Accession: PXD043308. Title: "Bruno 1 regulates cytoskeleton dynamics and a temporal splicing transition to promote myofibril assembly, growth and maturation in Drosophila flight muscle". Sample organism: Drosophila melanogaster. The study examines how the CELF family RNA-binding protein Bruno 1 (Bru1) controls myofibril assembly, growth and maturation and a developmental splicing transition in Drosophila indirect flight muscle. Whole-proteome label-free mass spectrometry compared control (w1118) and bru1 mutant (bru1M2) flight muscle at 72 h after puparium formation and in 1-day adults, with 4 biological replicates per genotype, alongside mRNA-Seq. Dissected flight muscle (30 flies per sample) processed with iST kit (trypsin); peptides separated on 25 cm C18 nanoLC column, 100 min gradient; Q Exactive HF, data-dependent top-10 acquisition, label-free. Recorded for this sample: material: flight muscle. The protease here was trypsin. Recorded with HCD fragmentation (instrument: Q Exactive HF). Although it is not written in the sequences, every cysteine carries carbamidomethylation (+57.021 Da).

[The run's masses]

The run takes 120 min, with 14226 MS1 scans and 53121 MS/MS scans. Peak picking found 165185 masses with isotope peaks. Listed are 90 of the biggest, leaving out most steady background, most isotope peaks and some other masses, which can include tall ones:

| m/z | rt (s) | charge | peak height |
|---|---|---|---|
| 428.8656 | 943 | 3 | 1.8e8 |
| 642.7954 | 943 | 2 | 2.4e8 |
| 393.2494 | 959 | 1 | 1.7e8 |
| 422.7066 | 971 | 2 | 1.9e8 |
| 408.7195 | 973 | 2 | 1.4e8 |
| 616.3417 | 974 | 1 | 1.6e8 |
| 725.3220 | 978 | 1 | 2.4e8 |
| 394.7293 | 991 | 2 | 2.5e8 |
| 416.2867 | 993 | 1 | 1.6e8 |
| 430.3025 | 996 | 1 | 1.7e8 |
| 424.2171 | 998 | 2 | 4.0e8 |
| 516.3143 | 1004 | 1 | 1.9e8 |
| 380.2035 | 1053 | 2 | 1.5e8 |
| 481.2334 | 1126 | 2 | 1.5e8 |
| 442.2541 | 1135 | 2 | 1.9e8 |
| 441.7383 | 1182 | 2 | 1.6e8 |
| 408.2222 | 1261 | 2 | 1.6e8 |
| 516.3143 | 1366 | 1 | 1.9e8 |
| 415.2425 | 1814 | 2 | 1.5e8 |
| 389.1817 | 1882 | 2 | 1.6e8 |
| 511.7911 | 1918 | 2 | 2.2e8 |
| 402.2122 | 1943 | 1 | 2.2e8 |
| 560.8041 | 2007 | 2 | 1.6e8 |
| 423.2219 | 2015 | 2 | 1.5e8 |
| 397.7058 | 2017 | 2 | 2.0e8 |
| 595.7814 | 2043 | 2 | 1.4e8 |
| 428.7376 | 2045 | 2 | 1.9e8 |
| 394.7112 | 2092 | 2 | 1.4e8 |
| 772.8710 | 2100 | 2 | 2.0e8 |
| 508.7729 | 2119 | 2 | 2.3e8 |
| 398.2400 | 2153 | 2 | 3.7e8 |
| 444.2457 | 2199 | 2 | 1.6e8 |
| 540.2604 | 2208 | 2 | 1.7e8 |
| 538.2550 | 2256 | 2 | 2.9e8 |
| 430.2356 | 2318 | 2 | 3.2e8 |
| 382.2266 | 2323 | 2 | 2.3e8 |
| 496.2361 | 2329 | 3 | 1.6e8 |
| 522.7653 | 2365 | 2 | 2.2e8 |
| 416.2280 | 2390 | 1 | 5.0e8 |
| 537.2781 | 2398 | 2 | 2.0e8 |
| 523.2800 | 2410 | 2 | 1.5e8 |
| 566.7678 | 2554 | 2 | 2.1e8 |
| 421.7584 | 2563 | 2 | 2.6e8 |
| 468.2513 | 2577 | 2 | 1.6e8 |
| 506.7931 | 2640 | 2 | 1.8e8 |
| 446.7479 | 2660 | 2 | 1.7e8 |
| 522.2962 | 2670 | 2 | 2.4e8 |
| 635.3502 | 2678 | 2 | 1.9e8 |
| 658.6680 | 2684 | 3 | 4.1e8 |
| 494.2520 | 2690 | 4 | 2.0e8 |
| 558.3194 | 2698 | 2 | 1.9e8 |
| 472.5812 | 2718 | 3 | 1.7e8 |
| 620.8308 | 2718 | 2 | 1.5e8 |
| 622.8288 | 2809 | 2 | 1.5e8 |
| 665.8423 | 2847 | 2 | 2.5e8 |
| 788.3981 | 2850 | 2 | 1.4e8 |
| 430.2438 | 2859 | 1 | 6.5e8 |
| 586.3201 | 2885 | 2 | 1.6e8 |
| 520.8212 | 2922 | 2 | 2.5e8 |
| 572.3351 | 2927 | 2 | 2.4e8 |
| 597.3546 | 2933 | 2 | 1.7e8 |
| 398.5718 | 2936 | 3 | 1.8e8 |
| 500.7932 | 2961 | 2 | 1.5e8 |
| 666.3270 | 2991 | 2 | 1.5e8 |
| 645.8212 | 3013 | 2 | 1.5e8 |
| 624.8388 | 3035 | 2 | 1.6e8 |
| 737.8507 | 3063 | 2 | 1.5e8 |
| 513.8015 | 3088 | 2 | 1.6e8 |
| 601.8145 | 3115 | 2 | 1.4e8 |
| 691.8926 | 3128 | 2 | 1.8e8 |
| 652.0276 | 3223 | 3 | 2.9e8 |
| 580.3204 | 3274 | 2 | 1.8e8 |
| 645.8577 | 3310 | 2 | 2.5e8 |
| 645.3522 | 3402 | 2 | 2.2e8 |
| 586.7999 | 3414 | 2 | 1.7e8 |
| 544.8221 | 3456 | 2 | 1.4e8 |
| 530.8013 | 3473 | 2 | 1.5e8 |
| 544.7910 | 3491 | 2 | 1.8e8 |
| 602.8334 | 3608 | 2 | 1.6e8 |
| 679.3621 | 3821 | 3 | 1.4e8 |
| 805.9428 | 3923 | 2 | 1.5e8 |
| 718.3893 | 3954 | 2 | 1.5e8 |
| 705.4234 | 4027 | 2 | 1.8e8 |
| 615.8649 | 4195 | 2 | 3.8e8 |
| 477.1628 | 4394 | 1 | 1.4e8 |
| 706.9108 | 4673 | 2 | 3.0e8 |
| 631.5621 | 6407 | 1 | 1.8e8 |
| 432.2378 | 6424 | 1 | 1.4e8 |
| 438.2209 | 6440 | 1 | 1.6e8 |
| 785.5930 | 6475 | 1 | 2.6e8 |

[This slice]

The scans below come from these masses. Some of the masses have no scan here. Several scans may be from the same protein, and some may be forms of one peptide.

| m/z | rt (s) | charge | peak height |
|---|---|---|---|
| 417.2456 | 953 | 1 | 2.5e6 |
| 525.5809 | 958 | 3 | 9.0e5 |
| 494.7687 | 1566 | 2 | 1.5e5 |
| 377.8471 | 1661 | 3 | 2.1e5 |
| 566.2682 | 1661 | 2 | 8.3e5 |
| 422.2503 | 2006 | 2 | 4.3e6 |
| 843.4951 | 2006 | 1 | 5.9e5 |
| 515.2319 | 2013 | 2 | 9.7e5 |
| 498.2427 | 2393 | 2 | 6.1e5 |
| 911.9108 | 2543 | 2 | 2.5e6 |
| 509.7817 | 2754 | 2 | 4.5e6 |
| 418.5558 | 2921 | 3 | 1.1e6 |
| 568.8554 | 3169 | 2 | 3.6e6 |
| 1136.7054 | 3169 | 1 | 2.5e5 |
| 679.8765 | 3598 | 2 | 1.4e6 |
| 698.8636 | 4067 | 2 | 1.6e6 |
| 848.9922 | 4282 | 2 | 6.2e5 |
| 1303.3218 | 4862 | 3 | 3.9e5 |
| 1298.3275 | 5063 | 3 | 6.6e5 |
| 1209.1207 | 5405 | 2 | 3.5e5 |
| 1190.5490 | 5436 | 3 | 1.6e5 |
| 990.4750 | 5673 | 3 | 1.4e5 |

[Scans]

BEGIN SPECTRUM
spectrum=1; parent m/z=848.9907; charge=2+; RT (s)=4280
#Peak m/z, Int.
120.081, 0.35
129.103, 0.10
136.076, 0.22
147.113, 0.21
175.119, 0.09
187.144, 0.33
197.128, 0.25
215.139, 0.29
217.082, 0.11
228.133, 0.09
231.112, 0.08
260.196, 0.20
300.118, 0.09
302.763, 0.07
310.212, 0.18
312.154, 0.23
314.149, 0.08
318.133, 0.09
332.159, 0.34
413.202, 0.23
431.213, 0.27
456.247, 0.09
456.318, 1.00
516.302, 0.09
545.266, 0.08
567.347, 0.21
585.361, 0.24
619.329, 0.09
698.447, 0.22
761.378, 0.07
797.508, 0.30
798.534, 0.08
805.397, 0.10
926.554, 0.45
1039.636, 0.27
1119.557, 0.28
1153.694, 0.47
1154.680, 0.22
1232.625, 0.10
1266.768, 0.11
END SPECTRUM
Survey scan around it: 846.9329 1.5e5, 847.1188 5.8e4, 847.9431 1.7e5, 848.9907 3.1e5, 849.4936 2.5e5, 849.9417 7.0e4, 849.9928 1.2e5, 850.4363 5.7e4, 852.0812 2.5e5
Best match: LTDTLNLEVIEPVLK (prob. 99%)
Matched peaks:
- y4, 456.318
- y10, 1153.694
- y8, 926.554
- a2, 187.144
- y7, 797.508
- b2, 215.139
- b4, 431.213
- y9, 1039.636
- b2-H2O, 197.128
- y5, 585.361
- b4-H2O, 413.202
- b3-H2O, 312.154
- y6, 698.447
- y5-H2O, 567.347
- y1, 147.113
- y2, 260.196
- int(PVL), 310.212
- y11, 1266.768
- int(TD), 217.082
- y1-H2O, 129.103
- int(NLEV), 456.247
- int(LN), 228.133

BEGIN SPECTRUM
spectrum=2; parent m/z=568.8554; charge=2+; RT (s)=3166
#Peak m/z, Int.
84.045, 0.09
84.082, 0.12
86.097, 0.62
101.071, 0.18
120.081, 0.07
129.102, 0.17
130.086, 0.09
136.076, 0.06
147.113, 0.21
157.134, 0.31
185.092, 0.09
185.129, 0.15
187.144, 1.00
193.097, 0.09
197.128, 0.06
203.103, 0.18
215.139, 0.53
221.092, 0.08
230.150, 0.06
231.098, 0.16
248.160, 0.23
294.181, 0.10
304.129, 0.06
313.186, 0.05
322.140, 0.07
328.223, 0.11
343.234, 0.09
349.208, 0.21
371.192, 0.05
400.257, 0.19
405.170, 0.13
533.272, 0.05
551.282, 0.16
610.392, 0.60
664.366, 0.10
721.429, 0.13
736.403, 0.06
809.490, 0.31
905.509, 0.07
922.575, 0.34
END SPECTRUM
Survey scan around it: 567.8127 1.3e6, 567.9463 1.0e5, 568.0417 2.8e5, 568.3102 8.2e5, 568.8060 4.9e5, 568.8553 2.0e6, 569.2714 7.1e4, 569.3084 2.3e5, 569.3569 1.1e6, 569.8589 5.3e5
Best match: TLLAQPLGPVK (prob. 99%)
Matched peaks:
- a2, 187.144
- immonium L/I, 86.097
- y6, 610.392
- b2, 215.139
- y9, 922.575
- int(LA-CO), 157.134
- y8, 809.490
- y1, 147.113
- y4, 400.257
- immonium Q, 101.071
- y1-H2O, 129.102
- int(LA), 185.129
- y7-NH3, 721.429
- immonium K-NH3, 84.082
- b3, 328.223
- y1-NH3, 130.086
- y3, 343.234
- immonium Q-NH3, 84.045
- b2-H2O, 197.128
- int(LAQ), 313.186

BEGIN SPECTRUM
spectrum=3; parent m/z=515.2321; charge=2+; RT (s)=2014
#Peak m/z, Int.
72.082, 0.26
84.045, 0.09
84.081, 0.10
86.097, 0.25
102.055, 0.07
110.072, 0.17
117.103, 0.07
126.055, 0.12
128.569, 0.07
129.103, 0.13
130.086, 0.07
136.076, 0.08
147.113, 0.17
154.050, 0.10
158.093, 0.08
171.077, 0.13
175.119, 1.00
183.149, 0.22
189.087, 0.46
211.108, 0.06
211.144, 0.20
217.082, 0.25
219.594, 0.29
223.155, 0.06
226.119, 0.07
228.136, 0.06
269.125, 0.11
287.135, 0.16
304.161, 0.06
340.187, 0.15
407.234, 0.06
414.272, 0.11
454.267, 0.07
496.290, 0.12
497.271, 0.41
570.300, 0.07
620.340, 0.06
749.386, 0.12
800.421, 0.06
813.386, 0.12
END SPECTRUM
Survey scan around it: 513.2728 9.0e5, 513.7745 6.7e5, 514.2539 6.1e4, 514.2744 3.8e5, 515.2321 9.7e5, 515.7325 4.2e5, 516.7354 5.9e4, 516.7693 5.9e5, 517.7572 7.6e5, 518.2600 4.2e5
Best match: SEENYM(ox)LK (prob. 99%)
Matched peaks:
- a2, 189.087
- immonium L/I, 86.097
- b2, 217.082
- y1, 147.113
- y1-H2O, 129.103
- y6-CH4SO, 749.386
- y6, 813.386
- immonium K-NH3, 84.081
- immonium E-H2O, 84.045
- immonium Y, 136.076
- y1-NH3, 130.086
- immonium E, 102.055
- y4, 570.300
- y3, 407.234
- y5-CH4SO, 620.340

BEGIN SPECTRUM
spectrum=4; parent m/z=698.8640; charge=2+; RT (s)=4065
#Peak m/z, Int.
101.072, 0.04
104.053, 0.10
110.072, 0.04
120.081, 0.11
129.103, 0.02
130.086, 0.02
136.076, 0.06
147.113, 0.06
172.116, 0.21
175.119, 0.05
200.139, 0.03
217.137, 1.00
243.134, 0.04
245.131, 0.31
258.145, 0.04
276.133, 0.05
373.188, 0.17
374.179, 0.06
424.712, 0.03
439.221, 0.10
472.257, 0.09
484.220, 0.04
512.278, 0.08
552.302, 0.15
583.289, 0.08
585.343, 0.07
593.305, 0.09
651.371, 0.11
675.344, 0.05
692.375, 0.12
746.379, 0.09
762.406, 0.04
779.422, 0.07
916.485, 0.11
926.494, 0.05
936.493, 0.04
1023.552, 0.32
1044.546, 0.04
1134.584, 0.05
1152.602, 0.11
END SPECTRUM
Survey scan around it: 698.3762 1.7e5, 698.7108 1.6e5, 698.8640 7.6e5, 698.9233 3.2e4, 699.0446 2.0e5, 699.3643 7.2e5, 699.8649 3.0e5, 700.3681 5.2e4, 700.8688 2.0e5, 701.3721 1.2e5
Best match: MIEPFQVLYEK (prob. 99%)
Matched peaks:
- a2, 217.137
- y8, 1023.552
- b2, 245.131
- int(PFQ), 373.188
- y4, 552.302
- y5, 651.371
- immonium F, 120.081
- y9, 1152.602
- y3, 439.221
- immonium M, 104.053
- int(PFQV), 472.257
- y8 2+, 512.278
- y6, 779.422
- int(PFQVL), 585.343
- y1, 147.113
- immonium Y, 136.076
- b3, 374.179
- y7, 926.494
- y9-H2O, 1134.584
- int(FQ), 276.133
- y2-H2O, 258.145
- y6-NH3, 762.406
- immonium Q, 101.072
- int(IE), 243.134
- y1-H2O, 129.103
- y1-NH3, 130.086

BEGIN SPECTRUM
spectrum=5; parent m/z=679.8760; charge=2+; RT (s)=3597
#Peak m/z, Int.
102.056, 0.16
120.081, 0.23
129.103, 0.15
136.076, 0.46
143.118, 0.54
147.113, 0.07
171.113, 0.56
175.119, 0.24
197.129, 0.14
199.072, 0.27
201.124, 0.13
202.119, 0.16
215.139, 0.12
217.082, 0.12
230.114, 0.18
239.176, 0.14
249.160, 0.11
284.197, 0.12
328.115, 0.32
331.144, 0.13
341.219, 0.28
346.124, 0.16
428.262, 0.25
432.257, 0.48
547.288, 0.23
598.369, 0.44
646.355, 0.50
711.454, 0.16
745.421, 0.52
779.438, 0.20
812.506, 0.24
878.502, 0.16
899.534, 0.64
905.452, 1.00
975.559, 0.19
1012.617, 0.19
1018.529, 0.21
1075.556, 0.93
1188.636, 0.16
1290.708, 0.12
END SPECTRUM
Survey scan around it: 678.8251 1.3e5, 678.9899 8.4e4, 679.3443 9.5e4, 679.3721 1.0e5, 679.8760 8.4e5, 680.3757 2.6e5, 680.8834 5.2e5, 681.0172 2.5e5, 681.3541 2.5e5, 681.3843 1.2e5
Best match: AVIGLCVVDASVR (prob. 99%)
Matched peaks:
- y8, 905.452
- y10, 1075.556
- b2, 171.113
- a2, 143.118
- y7, 745.421
- y6, 646.355
- y4, 432.257
- b4, 341.219
- y1, 175.119
- y5, 547.288
- y9, 1018.529
- y11, 1188.636
- int(GLC), 331.144
- b3, 284.197

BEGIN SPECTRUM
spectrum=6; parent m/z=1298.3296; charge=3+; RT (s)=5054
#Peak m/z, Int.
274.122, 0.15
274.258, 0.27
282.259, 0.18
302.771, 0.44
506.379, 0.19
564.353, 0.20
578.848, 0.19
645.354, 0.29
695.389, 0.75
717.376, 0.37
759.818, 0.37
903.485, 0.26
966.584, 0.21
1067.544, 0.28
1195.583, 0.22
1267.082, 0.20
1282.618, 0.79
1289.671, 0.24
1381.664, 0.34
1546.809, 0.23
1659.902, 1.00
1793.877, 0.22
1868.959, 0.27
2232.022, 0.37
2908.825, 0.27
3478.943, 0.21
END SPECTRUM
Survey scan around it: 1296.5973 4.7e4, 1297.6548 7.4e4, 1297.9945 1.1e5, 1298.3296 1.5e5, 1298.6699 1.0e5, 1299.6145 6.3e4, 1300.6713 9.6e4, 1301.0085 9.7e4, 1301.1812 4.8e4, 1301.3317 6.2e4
Best match: HTVLLMPNGVNLVTGIPFEAENYVSEYSVAQEELK at M+2 (prob. 90%)
Matched peaks:
- b16, 1659.902
- y11, 1282.618
- b6, 695.389
- y19, 2232.022
- y6, 717.376
- y12, 1381.664
- b12 2+, 645.354
- y34-NH3 2+, 1868.959
- y8, 903.485
- y10, 1195.583
- b5, 564.353

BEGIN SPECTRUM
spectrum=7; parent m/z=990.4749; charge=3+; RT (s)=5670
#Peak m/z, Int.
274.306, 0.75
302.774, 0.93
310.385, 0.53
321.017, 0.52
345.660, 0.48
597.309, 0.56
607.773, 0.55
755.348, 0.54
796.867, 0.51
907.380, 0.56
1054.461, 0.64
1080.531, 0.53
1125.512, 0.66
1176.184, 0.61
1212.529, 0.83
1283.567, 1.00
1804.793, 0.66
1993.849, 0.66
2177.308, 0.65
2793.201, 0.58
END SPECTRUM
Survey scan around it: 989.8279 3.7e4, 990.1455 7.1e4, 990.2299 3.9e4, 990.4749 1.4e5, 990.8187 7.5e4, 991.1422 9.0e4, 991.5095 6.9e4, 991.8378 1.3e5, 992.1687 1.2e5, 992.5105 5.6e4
Best match: SNGGGSESGIGLDTILQVASAFMNTQGNDK at M+1 (prob. 55%) / something else (prob. 45%)
Matched peaks:
- y12, 1283.567
- y11, 1212.529
- y9, 1054.461

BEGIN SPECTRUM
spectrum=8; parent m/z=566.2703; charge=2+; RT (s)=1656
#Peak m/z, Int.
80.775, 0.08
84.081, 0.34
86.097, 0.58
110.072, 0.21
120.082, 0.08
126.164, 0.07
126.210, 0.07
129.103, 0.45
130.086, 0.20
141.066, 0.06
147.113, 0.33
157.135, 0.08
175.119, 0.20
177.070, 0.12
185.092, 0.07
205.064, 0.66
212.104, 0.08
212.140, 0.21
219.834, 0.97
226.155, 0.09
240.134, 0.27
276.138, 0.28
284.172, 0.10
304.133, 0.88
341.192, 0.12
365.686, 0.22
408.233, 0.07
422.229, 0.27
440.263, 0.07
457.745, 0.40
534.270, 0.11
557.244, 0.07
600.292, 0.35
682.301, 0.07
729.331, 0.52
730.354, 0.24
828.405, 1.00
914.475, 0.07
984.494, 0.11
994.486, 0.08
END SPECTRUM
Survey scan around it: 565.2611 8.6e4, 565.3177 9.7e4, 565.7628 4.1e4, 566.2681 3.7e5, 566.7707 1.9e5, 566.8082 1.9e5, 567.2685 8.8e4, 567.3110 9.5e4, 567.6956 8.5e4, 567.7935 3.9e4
Best match: M(ox)GVVECVGHK (prob. 99%)
Matched peaks:
- y7, 828.405
- b3, 304.133
- b2, 205.064
- y6, 729.331
- y1-H2O, 129.103
- y5, 600.292
- immonium K-NH3, 84.081
- y1, 147.113
- a3, 276.138
- b3-CH4SO, 240.134
- immonium H, 110.072
- y1-NH3, 130.086
- y3, 341.192
- a2, 177.070
- y9, 984.494
- p-CH4SO 2+, 534.270
- y2, 284.172
- y4, 440.263
- b2-CH4SO, 141.066

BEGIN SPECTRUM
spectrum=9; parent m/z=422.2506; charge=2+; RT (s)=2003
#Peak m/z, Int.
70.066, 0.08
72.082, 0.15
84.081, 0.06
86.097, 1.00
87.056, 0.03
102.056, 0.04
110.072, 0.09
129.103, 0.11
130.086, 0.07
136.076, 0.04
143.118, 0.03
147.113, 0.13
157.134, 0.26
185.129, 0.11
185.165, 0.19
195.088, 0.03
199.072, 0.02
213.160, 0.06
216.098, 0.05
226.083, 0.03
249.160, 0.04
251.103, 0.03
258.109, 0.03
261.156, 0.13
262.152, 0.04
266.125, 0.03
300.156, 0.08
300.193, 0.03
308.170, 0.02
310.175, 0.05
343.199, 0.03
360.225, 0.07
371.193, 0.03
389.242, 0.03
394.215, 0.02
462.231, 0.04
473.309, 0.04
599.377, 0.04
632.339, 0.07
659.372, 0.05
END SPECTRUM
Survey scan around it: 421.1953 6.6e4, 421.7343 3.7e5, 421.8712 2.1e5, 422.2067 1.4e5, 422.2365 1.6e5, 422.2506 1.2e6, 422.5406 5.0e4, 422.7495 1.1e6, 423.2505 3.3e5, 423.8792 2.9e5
Best match: LAGEIVNK (prob. 95%)
Matched peaks:
- immonium L/I, 86.097
- a2, 157.134
- int(IV-CO), 185.165
- immonium V, 72.082
- y1, 147.113
- y2, 261.156
- b2, 185.129
- y1-H2O, 129.103
- int(GEI), 300.156
- y1-NH3, 130.086
- y3, 360.225
- int(IV), 213.160
- immonium K-NH3, 84.081
- y6, 659.372
- immonium E, 102.056
- y4, 473.309
- y3-NH3, 343.199
- int(AGE), 258.109
- b4, 371.193
- immonium N, 87.056

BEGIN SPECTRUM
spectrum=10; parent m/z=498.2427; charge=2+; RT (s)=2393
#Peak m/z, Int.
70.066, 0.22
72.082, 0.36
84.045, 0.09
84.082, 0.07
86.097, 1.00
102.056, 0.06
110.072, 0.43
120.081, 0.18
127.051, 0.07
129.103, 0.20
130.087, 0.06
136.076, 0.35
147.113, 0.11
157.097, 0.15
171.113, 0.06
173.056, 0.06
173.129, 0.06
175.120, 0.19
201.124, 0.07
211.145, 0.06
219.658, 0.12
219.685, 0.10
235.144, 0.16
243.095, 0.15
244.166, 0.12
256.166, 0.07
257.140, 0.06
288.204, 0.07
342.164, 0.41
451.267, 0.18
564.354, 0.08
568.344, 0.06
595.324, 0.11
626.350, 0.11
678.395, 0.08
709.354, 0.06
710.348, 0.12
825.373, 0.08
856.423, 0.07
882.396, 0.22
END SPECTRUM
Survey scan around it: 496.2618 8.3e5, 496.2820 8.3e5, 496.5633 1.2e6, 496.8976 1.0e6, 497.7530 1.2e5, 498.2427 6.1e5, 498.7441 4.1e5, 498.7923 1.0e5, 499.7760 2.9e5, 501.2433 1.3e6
Best match: IGDDSYIGR (prob. 99%)
Matched peaks:
- immonium L/I, 86.097
- immonium Y, 136.076
- y8, 882.396
- y1, 175.120
- y6, 710.348
- y5, 595.324
- y7, 825.373
- b2, 171.113

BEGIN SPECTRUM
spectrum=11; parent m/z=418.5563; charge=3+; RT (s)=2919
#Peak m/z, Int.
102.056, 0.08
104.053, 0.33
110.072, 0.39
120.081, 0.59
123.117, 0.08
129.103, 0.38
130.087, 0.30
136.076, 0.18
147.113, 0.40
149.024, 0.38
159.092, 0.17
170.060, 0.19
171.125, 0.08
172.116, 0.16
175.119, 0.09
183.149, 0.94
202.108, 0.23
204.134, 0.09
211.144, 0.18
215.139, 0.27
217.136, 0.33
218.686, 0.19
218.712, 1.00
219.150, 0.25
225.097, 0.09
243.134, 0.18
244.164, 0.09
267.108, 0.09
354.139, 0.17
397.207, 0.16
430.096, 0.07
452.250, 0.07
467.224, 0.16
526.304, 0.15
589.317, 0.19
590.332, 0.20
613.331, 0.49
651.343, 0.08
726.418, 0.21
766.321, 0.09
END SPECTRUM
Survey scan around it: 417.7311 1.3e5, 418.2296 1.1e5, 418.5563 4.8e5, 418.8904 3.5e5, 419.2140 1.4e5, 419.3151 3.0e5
Best match: PIEGMLSHELK (prob. 99%)
Matched peaks:
- a2, 183.149
- y5, 613.331
- y1, 147.113
- immonium H, 110.072
- y1-H2O, 129.103
- immonium M, 104.053
- y1-NH3, 130.087
- y6, 726.418
- b2, 211.144
- int(SHE), 354.139
- int(LSHE), 467.224
- b4, 397.207
- y4, 526.304
- immonium E, 102.056

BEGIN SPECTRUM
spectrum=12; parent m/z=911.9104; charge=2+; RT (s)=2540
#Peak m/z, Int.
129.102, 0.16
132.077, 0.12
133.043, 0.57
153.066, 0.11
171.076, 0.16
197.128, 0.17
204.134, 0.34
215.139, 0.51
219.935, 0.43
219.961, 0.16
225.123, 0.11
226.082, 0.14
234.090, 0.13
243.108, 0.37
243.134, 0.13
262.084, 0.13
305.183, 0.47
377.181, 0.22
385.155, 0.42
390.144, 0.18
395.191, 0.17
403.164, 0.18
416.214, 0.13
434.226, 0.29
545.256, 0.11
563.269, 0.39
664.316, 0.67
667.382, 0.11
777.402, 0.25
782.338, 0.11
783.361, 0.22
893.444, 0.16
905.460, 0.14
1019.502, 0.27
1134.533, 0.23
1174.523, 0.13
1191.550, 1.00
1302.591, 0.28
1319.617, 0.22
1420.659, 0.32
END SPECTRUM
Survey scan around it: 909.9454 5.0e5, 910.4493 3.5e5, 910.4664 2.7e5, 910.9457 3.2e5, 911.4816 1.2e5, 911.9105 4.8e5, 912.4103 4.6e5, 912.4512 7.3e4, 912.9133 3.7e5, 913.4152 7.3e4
Best match: EICTQGDNQLTEETGK (prob. 99%)
Matched peaks:
- y11, 1191.550
- y6, 664.316
- immonium C(cam), 133.043
- a2, 215.139
- y3, 305.183
- b3-H2O, 385.155
- y5, 563.269
- int(NQ), 243.108
- y2, 204.134
- y13, 1420.659
- y4, 434.226
- y12-NH3, 1302.591
- y9, 1019.502
- y7, 777.402
- y10, 1134.533
- y12, 1319.617
- int(CTQ), 390.144
- b3, 403.164
- y1-H2O, 129.102
- y8, 905.460
- int(CT), 262.084
- int(CT-CO), 234.090
- y4-H2O, 416.214
- b2, 243.134
- y11-NH3, 1174.523
- y14-NH3 2+, 782.338
- b2-H2O, 225.123
- y5-H2O, 545.256

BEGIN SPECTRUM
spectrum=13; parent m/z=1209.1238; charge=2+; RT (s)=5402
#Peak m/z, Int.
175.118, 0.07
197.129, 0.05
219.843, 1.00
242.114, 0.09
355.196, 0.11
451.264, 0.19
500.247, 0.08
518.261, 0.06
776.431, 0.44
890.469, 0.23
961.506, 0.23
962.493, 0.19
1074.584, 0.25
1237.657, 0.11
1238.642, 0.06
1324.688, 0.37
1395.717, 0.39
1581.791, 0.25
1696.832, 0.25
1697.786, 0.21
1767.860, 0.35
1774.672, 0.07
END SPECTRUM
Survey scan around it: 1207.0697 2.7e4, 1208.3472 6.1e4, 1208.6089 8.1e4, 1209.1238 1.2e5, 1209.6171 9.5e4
Best match: SATLYLADWASYLANPEVYLR at M+1 (prob. 90%)
Matched peaks:
- y6, 776.431
- y12, 1395.717
- y11, 1324.688
- y15, 1767.860
- y14, 1696.832
- y13, 1581.791
- y9, 1074.584
- y7, 890.469
- y8, 961.506
- y3, 451.264
- y10, 1237.657
- b4-H2O, 355.196
- b3-H2O, 242.114
- y1, 175.118
- b5-H2O, 518.261

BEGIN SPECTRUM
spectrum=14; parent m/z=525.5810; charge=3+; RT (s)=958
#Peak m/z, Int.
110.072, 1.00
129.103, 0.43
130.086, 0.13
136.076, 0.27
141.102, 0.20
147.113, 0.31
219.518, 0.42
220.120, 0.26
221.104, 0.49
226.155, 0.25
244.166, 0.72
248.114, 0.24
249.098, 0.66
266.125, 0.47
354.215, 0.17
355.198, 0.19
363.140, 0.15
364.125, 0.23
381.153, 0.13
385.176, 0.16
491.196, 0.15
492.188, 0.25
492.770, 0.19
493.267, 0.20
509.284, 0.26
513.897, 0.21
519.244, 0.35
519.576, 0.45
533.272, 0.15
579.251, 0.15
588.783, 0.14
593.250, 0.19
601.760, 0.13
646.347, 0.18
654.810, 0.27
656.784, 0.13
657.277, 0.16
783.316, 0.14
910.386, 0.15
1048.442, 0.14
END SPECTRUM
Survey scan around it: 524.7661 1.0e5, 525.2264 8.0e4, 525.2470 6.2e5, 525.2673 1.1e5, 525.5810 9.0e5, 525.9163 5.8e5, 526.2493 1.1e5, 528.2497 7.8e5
Best match: QHDQYQQHHQPK at M+1 (prob. 99%)
Matched peaks:
- immonium H, 110.072
- y2, 244.166
- b2-NH3, 249.098
- b2, 266.125
- p-NH3 3+, 519.576
- y1-H2O, 129.103
- p-H2O 3+, 519.244
- y1, 147.113
- y10 2+, 654.810
- immonium Y, 136.076
- y4, 509.284
- b4-NH3, 492.188
- y2-H2O, 226.155
- b2-H2O, 248.114
- b3-NH3, 364.125
- b9-NH3 2+, 593.250
- y3-NH3, 355.198
- y5, 646.347
- y3-H2O, 354.215
- b10-NH3 2+, 657.277
- y8 2+, 533.272
- b7-H2O, 910.386
- b3-H2O, 363.140
- b4-H2O, 491.196
- y9-NH3 2+, 588.783
- b10-H2O 2+, 656.784
- b3, 381.153
- b9 2+, 601.760
- y1-NH3, 130.086

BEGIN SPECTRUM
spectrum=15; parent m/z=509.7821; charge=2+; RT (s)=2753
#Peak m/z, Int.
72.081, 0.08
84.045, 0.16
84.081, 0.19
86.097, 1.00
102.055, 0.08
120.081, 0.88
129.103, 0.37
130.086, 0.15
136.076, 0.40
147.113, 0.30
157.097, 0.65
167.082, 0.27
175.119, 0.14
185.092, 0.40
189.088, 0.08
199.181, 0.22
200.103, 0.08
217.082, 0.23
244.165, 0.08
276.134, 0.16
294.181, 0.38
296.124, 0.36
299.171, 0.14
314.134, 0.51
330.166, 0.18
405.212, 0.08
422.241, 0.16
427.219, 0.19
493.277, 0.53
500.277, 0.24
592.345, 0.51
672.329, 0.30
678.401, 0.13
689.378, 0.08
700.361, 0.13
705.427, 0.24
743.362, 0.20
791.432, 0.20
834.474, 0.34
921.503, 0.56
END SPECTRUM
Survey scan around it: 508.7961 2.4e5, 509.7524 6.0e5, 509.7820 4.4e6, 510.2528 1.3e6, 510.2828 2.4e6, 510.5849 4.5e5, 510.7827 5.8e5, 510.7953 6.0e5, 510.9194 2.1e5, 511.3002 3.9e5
Best match: PSEIVAQFK (prob. 99%)
Matched peaks:
- immonium L/I, 86.097
- immonium F, 120.081
- a2, 157.097
- y8, 921.503
- y4, 493.277
- b3, 314.134
- y5, 592.345
- b2, 185.092
- y2, 294.181
- y1-H2O, 129.103
- b3-H2O, 296.124
- y7, 834.474
- y1, 147.113
- b2-H2O, 167.082
- y6, 705.427
- int(SE), 217.082
- immonium K-NH3, 84.081
- b4, 427.219
- int(SEI), 330.166
- immonium E-H2O, 84.045
- int(QF), 276.134
- y3, 422.241
- y1-NH3, 130.086
- int(VAQ), 299.171
- int(SE-CO), 189.088
- int(AQ), 200.103
- immonium V, 72.081
- immonium E, 102.055
- y3-NH3, 405.212

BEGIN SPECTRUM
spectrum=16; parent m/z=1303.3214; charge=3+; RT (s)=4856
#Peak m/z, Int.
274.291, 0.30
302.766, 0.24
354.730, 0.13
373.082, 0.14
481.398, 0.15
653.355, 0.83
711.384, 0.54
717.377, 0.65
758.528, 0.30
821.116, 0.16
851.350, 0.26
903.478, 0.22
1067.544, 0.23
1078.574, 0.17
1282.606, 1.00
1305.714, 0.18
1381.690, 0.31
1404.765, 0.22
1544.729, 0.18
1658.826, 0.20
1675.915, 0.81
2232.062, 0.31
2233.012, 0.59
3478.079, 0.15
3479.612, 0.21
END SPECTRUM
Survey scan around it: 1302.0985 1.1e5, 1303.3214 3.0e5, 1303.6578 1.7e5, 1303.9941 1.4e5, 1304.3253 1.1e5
Best match: HTVLLM(ox)PNGVNLVTGIPFEAEN(deam)YVSEYSVAQEELK (prob. 50%) / HTVLLM(ox)PNGVNLVTGIPFEAENYVSEYSVAQEELK at M+1 (prob. 40%)
Deamidation and a 13C precursor both add about 1 Da.
Matched peaks under the best match:
- y11, 1282.606
- b12 2+, 653.355
- b16, 1675.915
- y6, 717.377
- y19, 2233.012
- b6, 711.384
- y12, 1381.690
- b13, 1404.765
- y8, 903.478
- b12, 1305.714
- y13, 1544.729
- b10, 1078.574

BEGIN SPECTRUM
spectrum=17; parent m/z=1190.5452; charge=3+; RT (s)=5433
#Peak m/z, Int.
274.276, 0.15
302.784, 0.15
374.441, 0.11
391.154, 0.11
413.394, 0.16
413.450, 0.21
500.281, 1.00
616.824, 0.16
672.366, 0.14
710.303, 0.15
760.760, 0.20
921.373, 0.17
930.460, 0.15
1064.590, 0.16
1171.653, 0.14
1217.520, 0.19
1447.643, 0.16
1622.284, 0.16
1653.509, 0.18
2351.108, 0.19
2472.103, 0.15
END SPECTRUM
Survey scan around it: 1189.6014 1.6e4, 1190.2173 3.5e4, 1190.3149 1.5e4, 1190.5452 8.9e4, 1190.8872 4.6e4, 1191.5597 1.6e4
Best match: SQGGQSGGFDPSIIGNVLEMFTQGDDEEATPQQK at M+2 (prob. 40%) / SQGGQSGGFDPSIIGN(deam)VLEMFTQGDDEEATPQQK at M+1 (prob. 10%) / SQGGQSGGFDPSIIGNVLEMFTQ(deam)GDDEEATPQQK at M+1 (prob. 10%) / something else (prob. 40%)
Deamidation and a 13C precursor both add about 1 Da.
Matched peaks under the best match:
- y4, 500.281
- b23, 2351.108
- y11, 1217.520
- b10, 921.373
- y8, 930.460
- y6, 672.366

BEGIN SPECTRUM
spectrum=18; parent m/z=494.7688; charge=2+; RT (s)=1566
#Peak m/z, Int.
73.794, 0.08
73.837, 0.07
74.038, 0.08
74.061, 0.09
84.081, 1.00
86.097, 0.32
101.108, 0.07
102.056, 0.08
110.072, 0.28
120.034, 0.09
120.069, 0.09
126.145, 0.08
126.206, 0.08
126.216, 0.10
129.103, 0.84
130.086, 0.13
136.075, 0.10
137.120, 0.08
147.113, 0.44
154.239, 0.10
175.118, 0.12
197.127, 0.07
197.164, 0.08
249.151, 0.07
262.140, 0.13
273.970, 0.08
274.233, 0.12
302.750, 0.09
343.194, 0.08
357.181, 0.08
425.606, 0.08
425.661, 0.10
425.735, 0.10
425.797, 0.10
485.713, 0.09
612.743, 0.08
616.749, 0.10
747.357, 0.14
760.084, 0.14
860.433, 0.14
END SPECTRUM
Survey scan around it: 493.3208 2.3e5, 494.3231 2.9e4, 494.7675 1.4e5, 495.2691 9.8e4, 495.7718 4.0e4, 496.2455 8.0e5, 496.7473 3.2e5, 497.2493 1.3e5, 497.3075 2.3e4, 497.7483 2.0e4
Best match: KLENLEDK (prob. 90%)
Matched peaks:
- immonium K-NH3, 84.081
- y1-H2O, 129.103
- y1, 147.113
- immonium L/I, 86.097
- y7, 860.433
- y6, 747.357
- y1-NH3, 130.086
- y2, 262.140
- immonium E, 102.056
- a1, 101.108

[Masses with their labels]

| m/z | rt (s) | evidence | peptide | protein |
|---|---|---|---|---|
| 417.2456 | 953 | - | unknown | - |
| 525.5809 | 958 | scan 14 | QHDQYQQHHQPK at M+1 | LD42037p (Q9VHH1) |
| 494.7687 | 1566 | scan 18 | KLENLEDK | uzip |
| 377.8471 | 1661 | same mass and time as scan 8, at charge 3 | M(ox)GVVECVGHK | LD30448p (Q5U0Z2) |
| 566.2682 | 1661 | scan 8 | M(ox)GVVECVGHK | LD30448p (Q5U0Z2) |
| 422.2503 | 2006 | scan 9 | LAGEIVNK | LD30448p (Q5U0Z2) |
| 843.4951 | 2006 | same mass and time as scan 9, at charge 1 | LAGEIVNK | LD30448p (Q5U0Z2) |
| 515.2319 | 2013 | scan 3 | SEENYM(ox)LK | LD30448p (Q5U0Z2) |
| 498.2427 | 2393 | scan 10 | IGDDSYIGR | uzip |
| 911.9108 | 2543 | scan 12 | EICTQGDNQLTEETGK | LD30448p (Q5U0Z2) |
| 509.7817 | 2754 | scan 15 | PSEIVAQFK | LD30448p (Q5U0Z2) |
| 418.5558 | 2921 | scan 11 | PIEGMLSHELK | LD30448p (Q5U0Z2) |
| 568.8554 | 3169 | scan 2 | TLLAQPLGPVK | LD30448p (Q5U0Z2) |
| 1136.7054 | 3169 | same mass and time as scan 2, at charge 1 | TLLAQPLGPVK | LD30448p (Q5U0Z2) |
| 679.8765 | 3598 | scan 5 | AVIGLCVVDASVR | LD30448p (Q5U0Z2) |
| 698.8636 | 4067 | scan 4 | MIEPFQVLYEK | LD30448p (Q5U0Z2) |
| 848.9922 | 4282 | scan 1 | LTDTLNLEVIEPVLK | LD42037p (Q9VHH1) |
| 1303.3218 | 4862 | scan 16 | HTVLLM(ox)PNGVNLVTGIPFEAEN(deam)YVSEYSVAQEELK (uncertain) | LD30448p (Q5U0Z2) |
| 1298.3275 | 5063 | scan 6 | HTVLLMPNGVNLVTGIPFEAENYVSEYSVAQEELK at M+2 | LD30448p (Q5U0Z2) |
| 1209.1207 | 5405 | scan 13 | SATLYLADWASYLANPEVYLR at M+1 | LD42037p (Q9VHH1) |
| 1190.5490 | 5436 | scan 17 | SQGGQSGGFDPSIIGNVLEMFTQGDDEEATPQQK at M+2 (only a guess) | LD42037p (Q9VHH1), if the peptide is right |
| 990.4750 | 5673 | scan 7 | SNGGGSESGIGLDTILQVASAFMNTQGNDK at M+1 (uncertain) | LD42037p (Q9VHH1), if the peptide is right |

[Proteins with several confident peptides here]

- Scans 1, 13 and 14: 3 peptides of LD42037p (Dmel\CG8420, Q9VHH1). These scans cover residues 284-304, 390-404 and 439-450 of its 531 residues. Scans 7 and 17 may belong here too.
- Scans 2, 3, 4, 5, 6, 8, 9, 11, 12, 15 and 16: 10 peptides of LD30448p (CG10576, Q5U0Z2). These scans cover residues 23-30, 34-62, 181-191, 250-257 and 290-365 of its 391 residues.
- Scans 10 and 18: 2 peptides of Protein unzipped (uzip, P10379). These scans cover residues 149-157 and 240-247 of its 488 residues.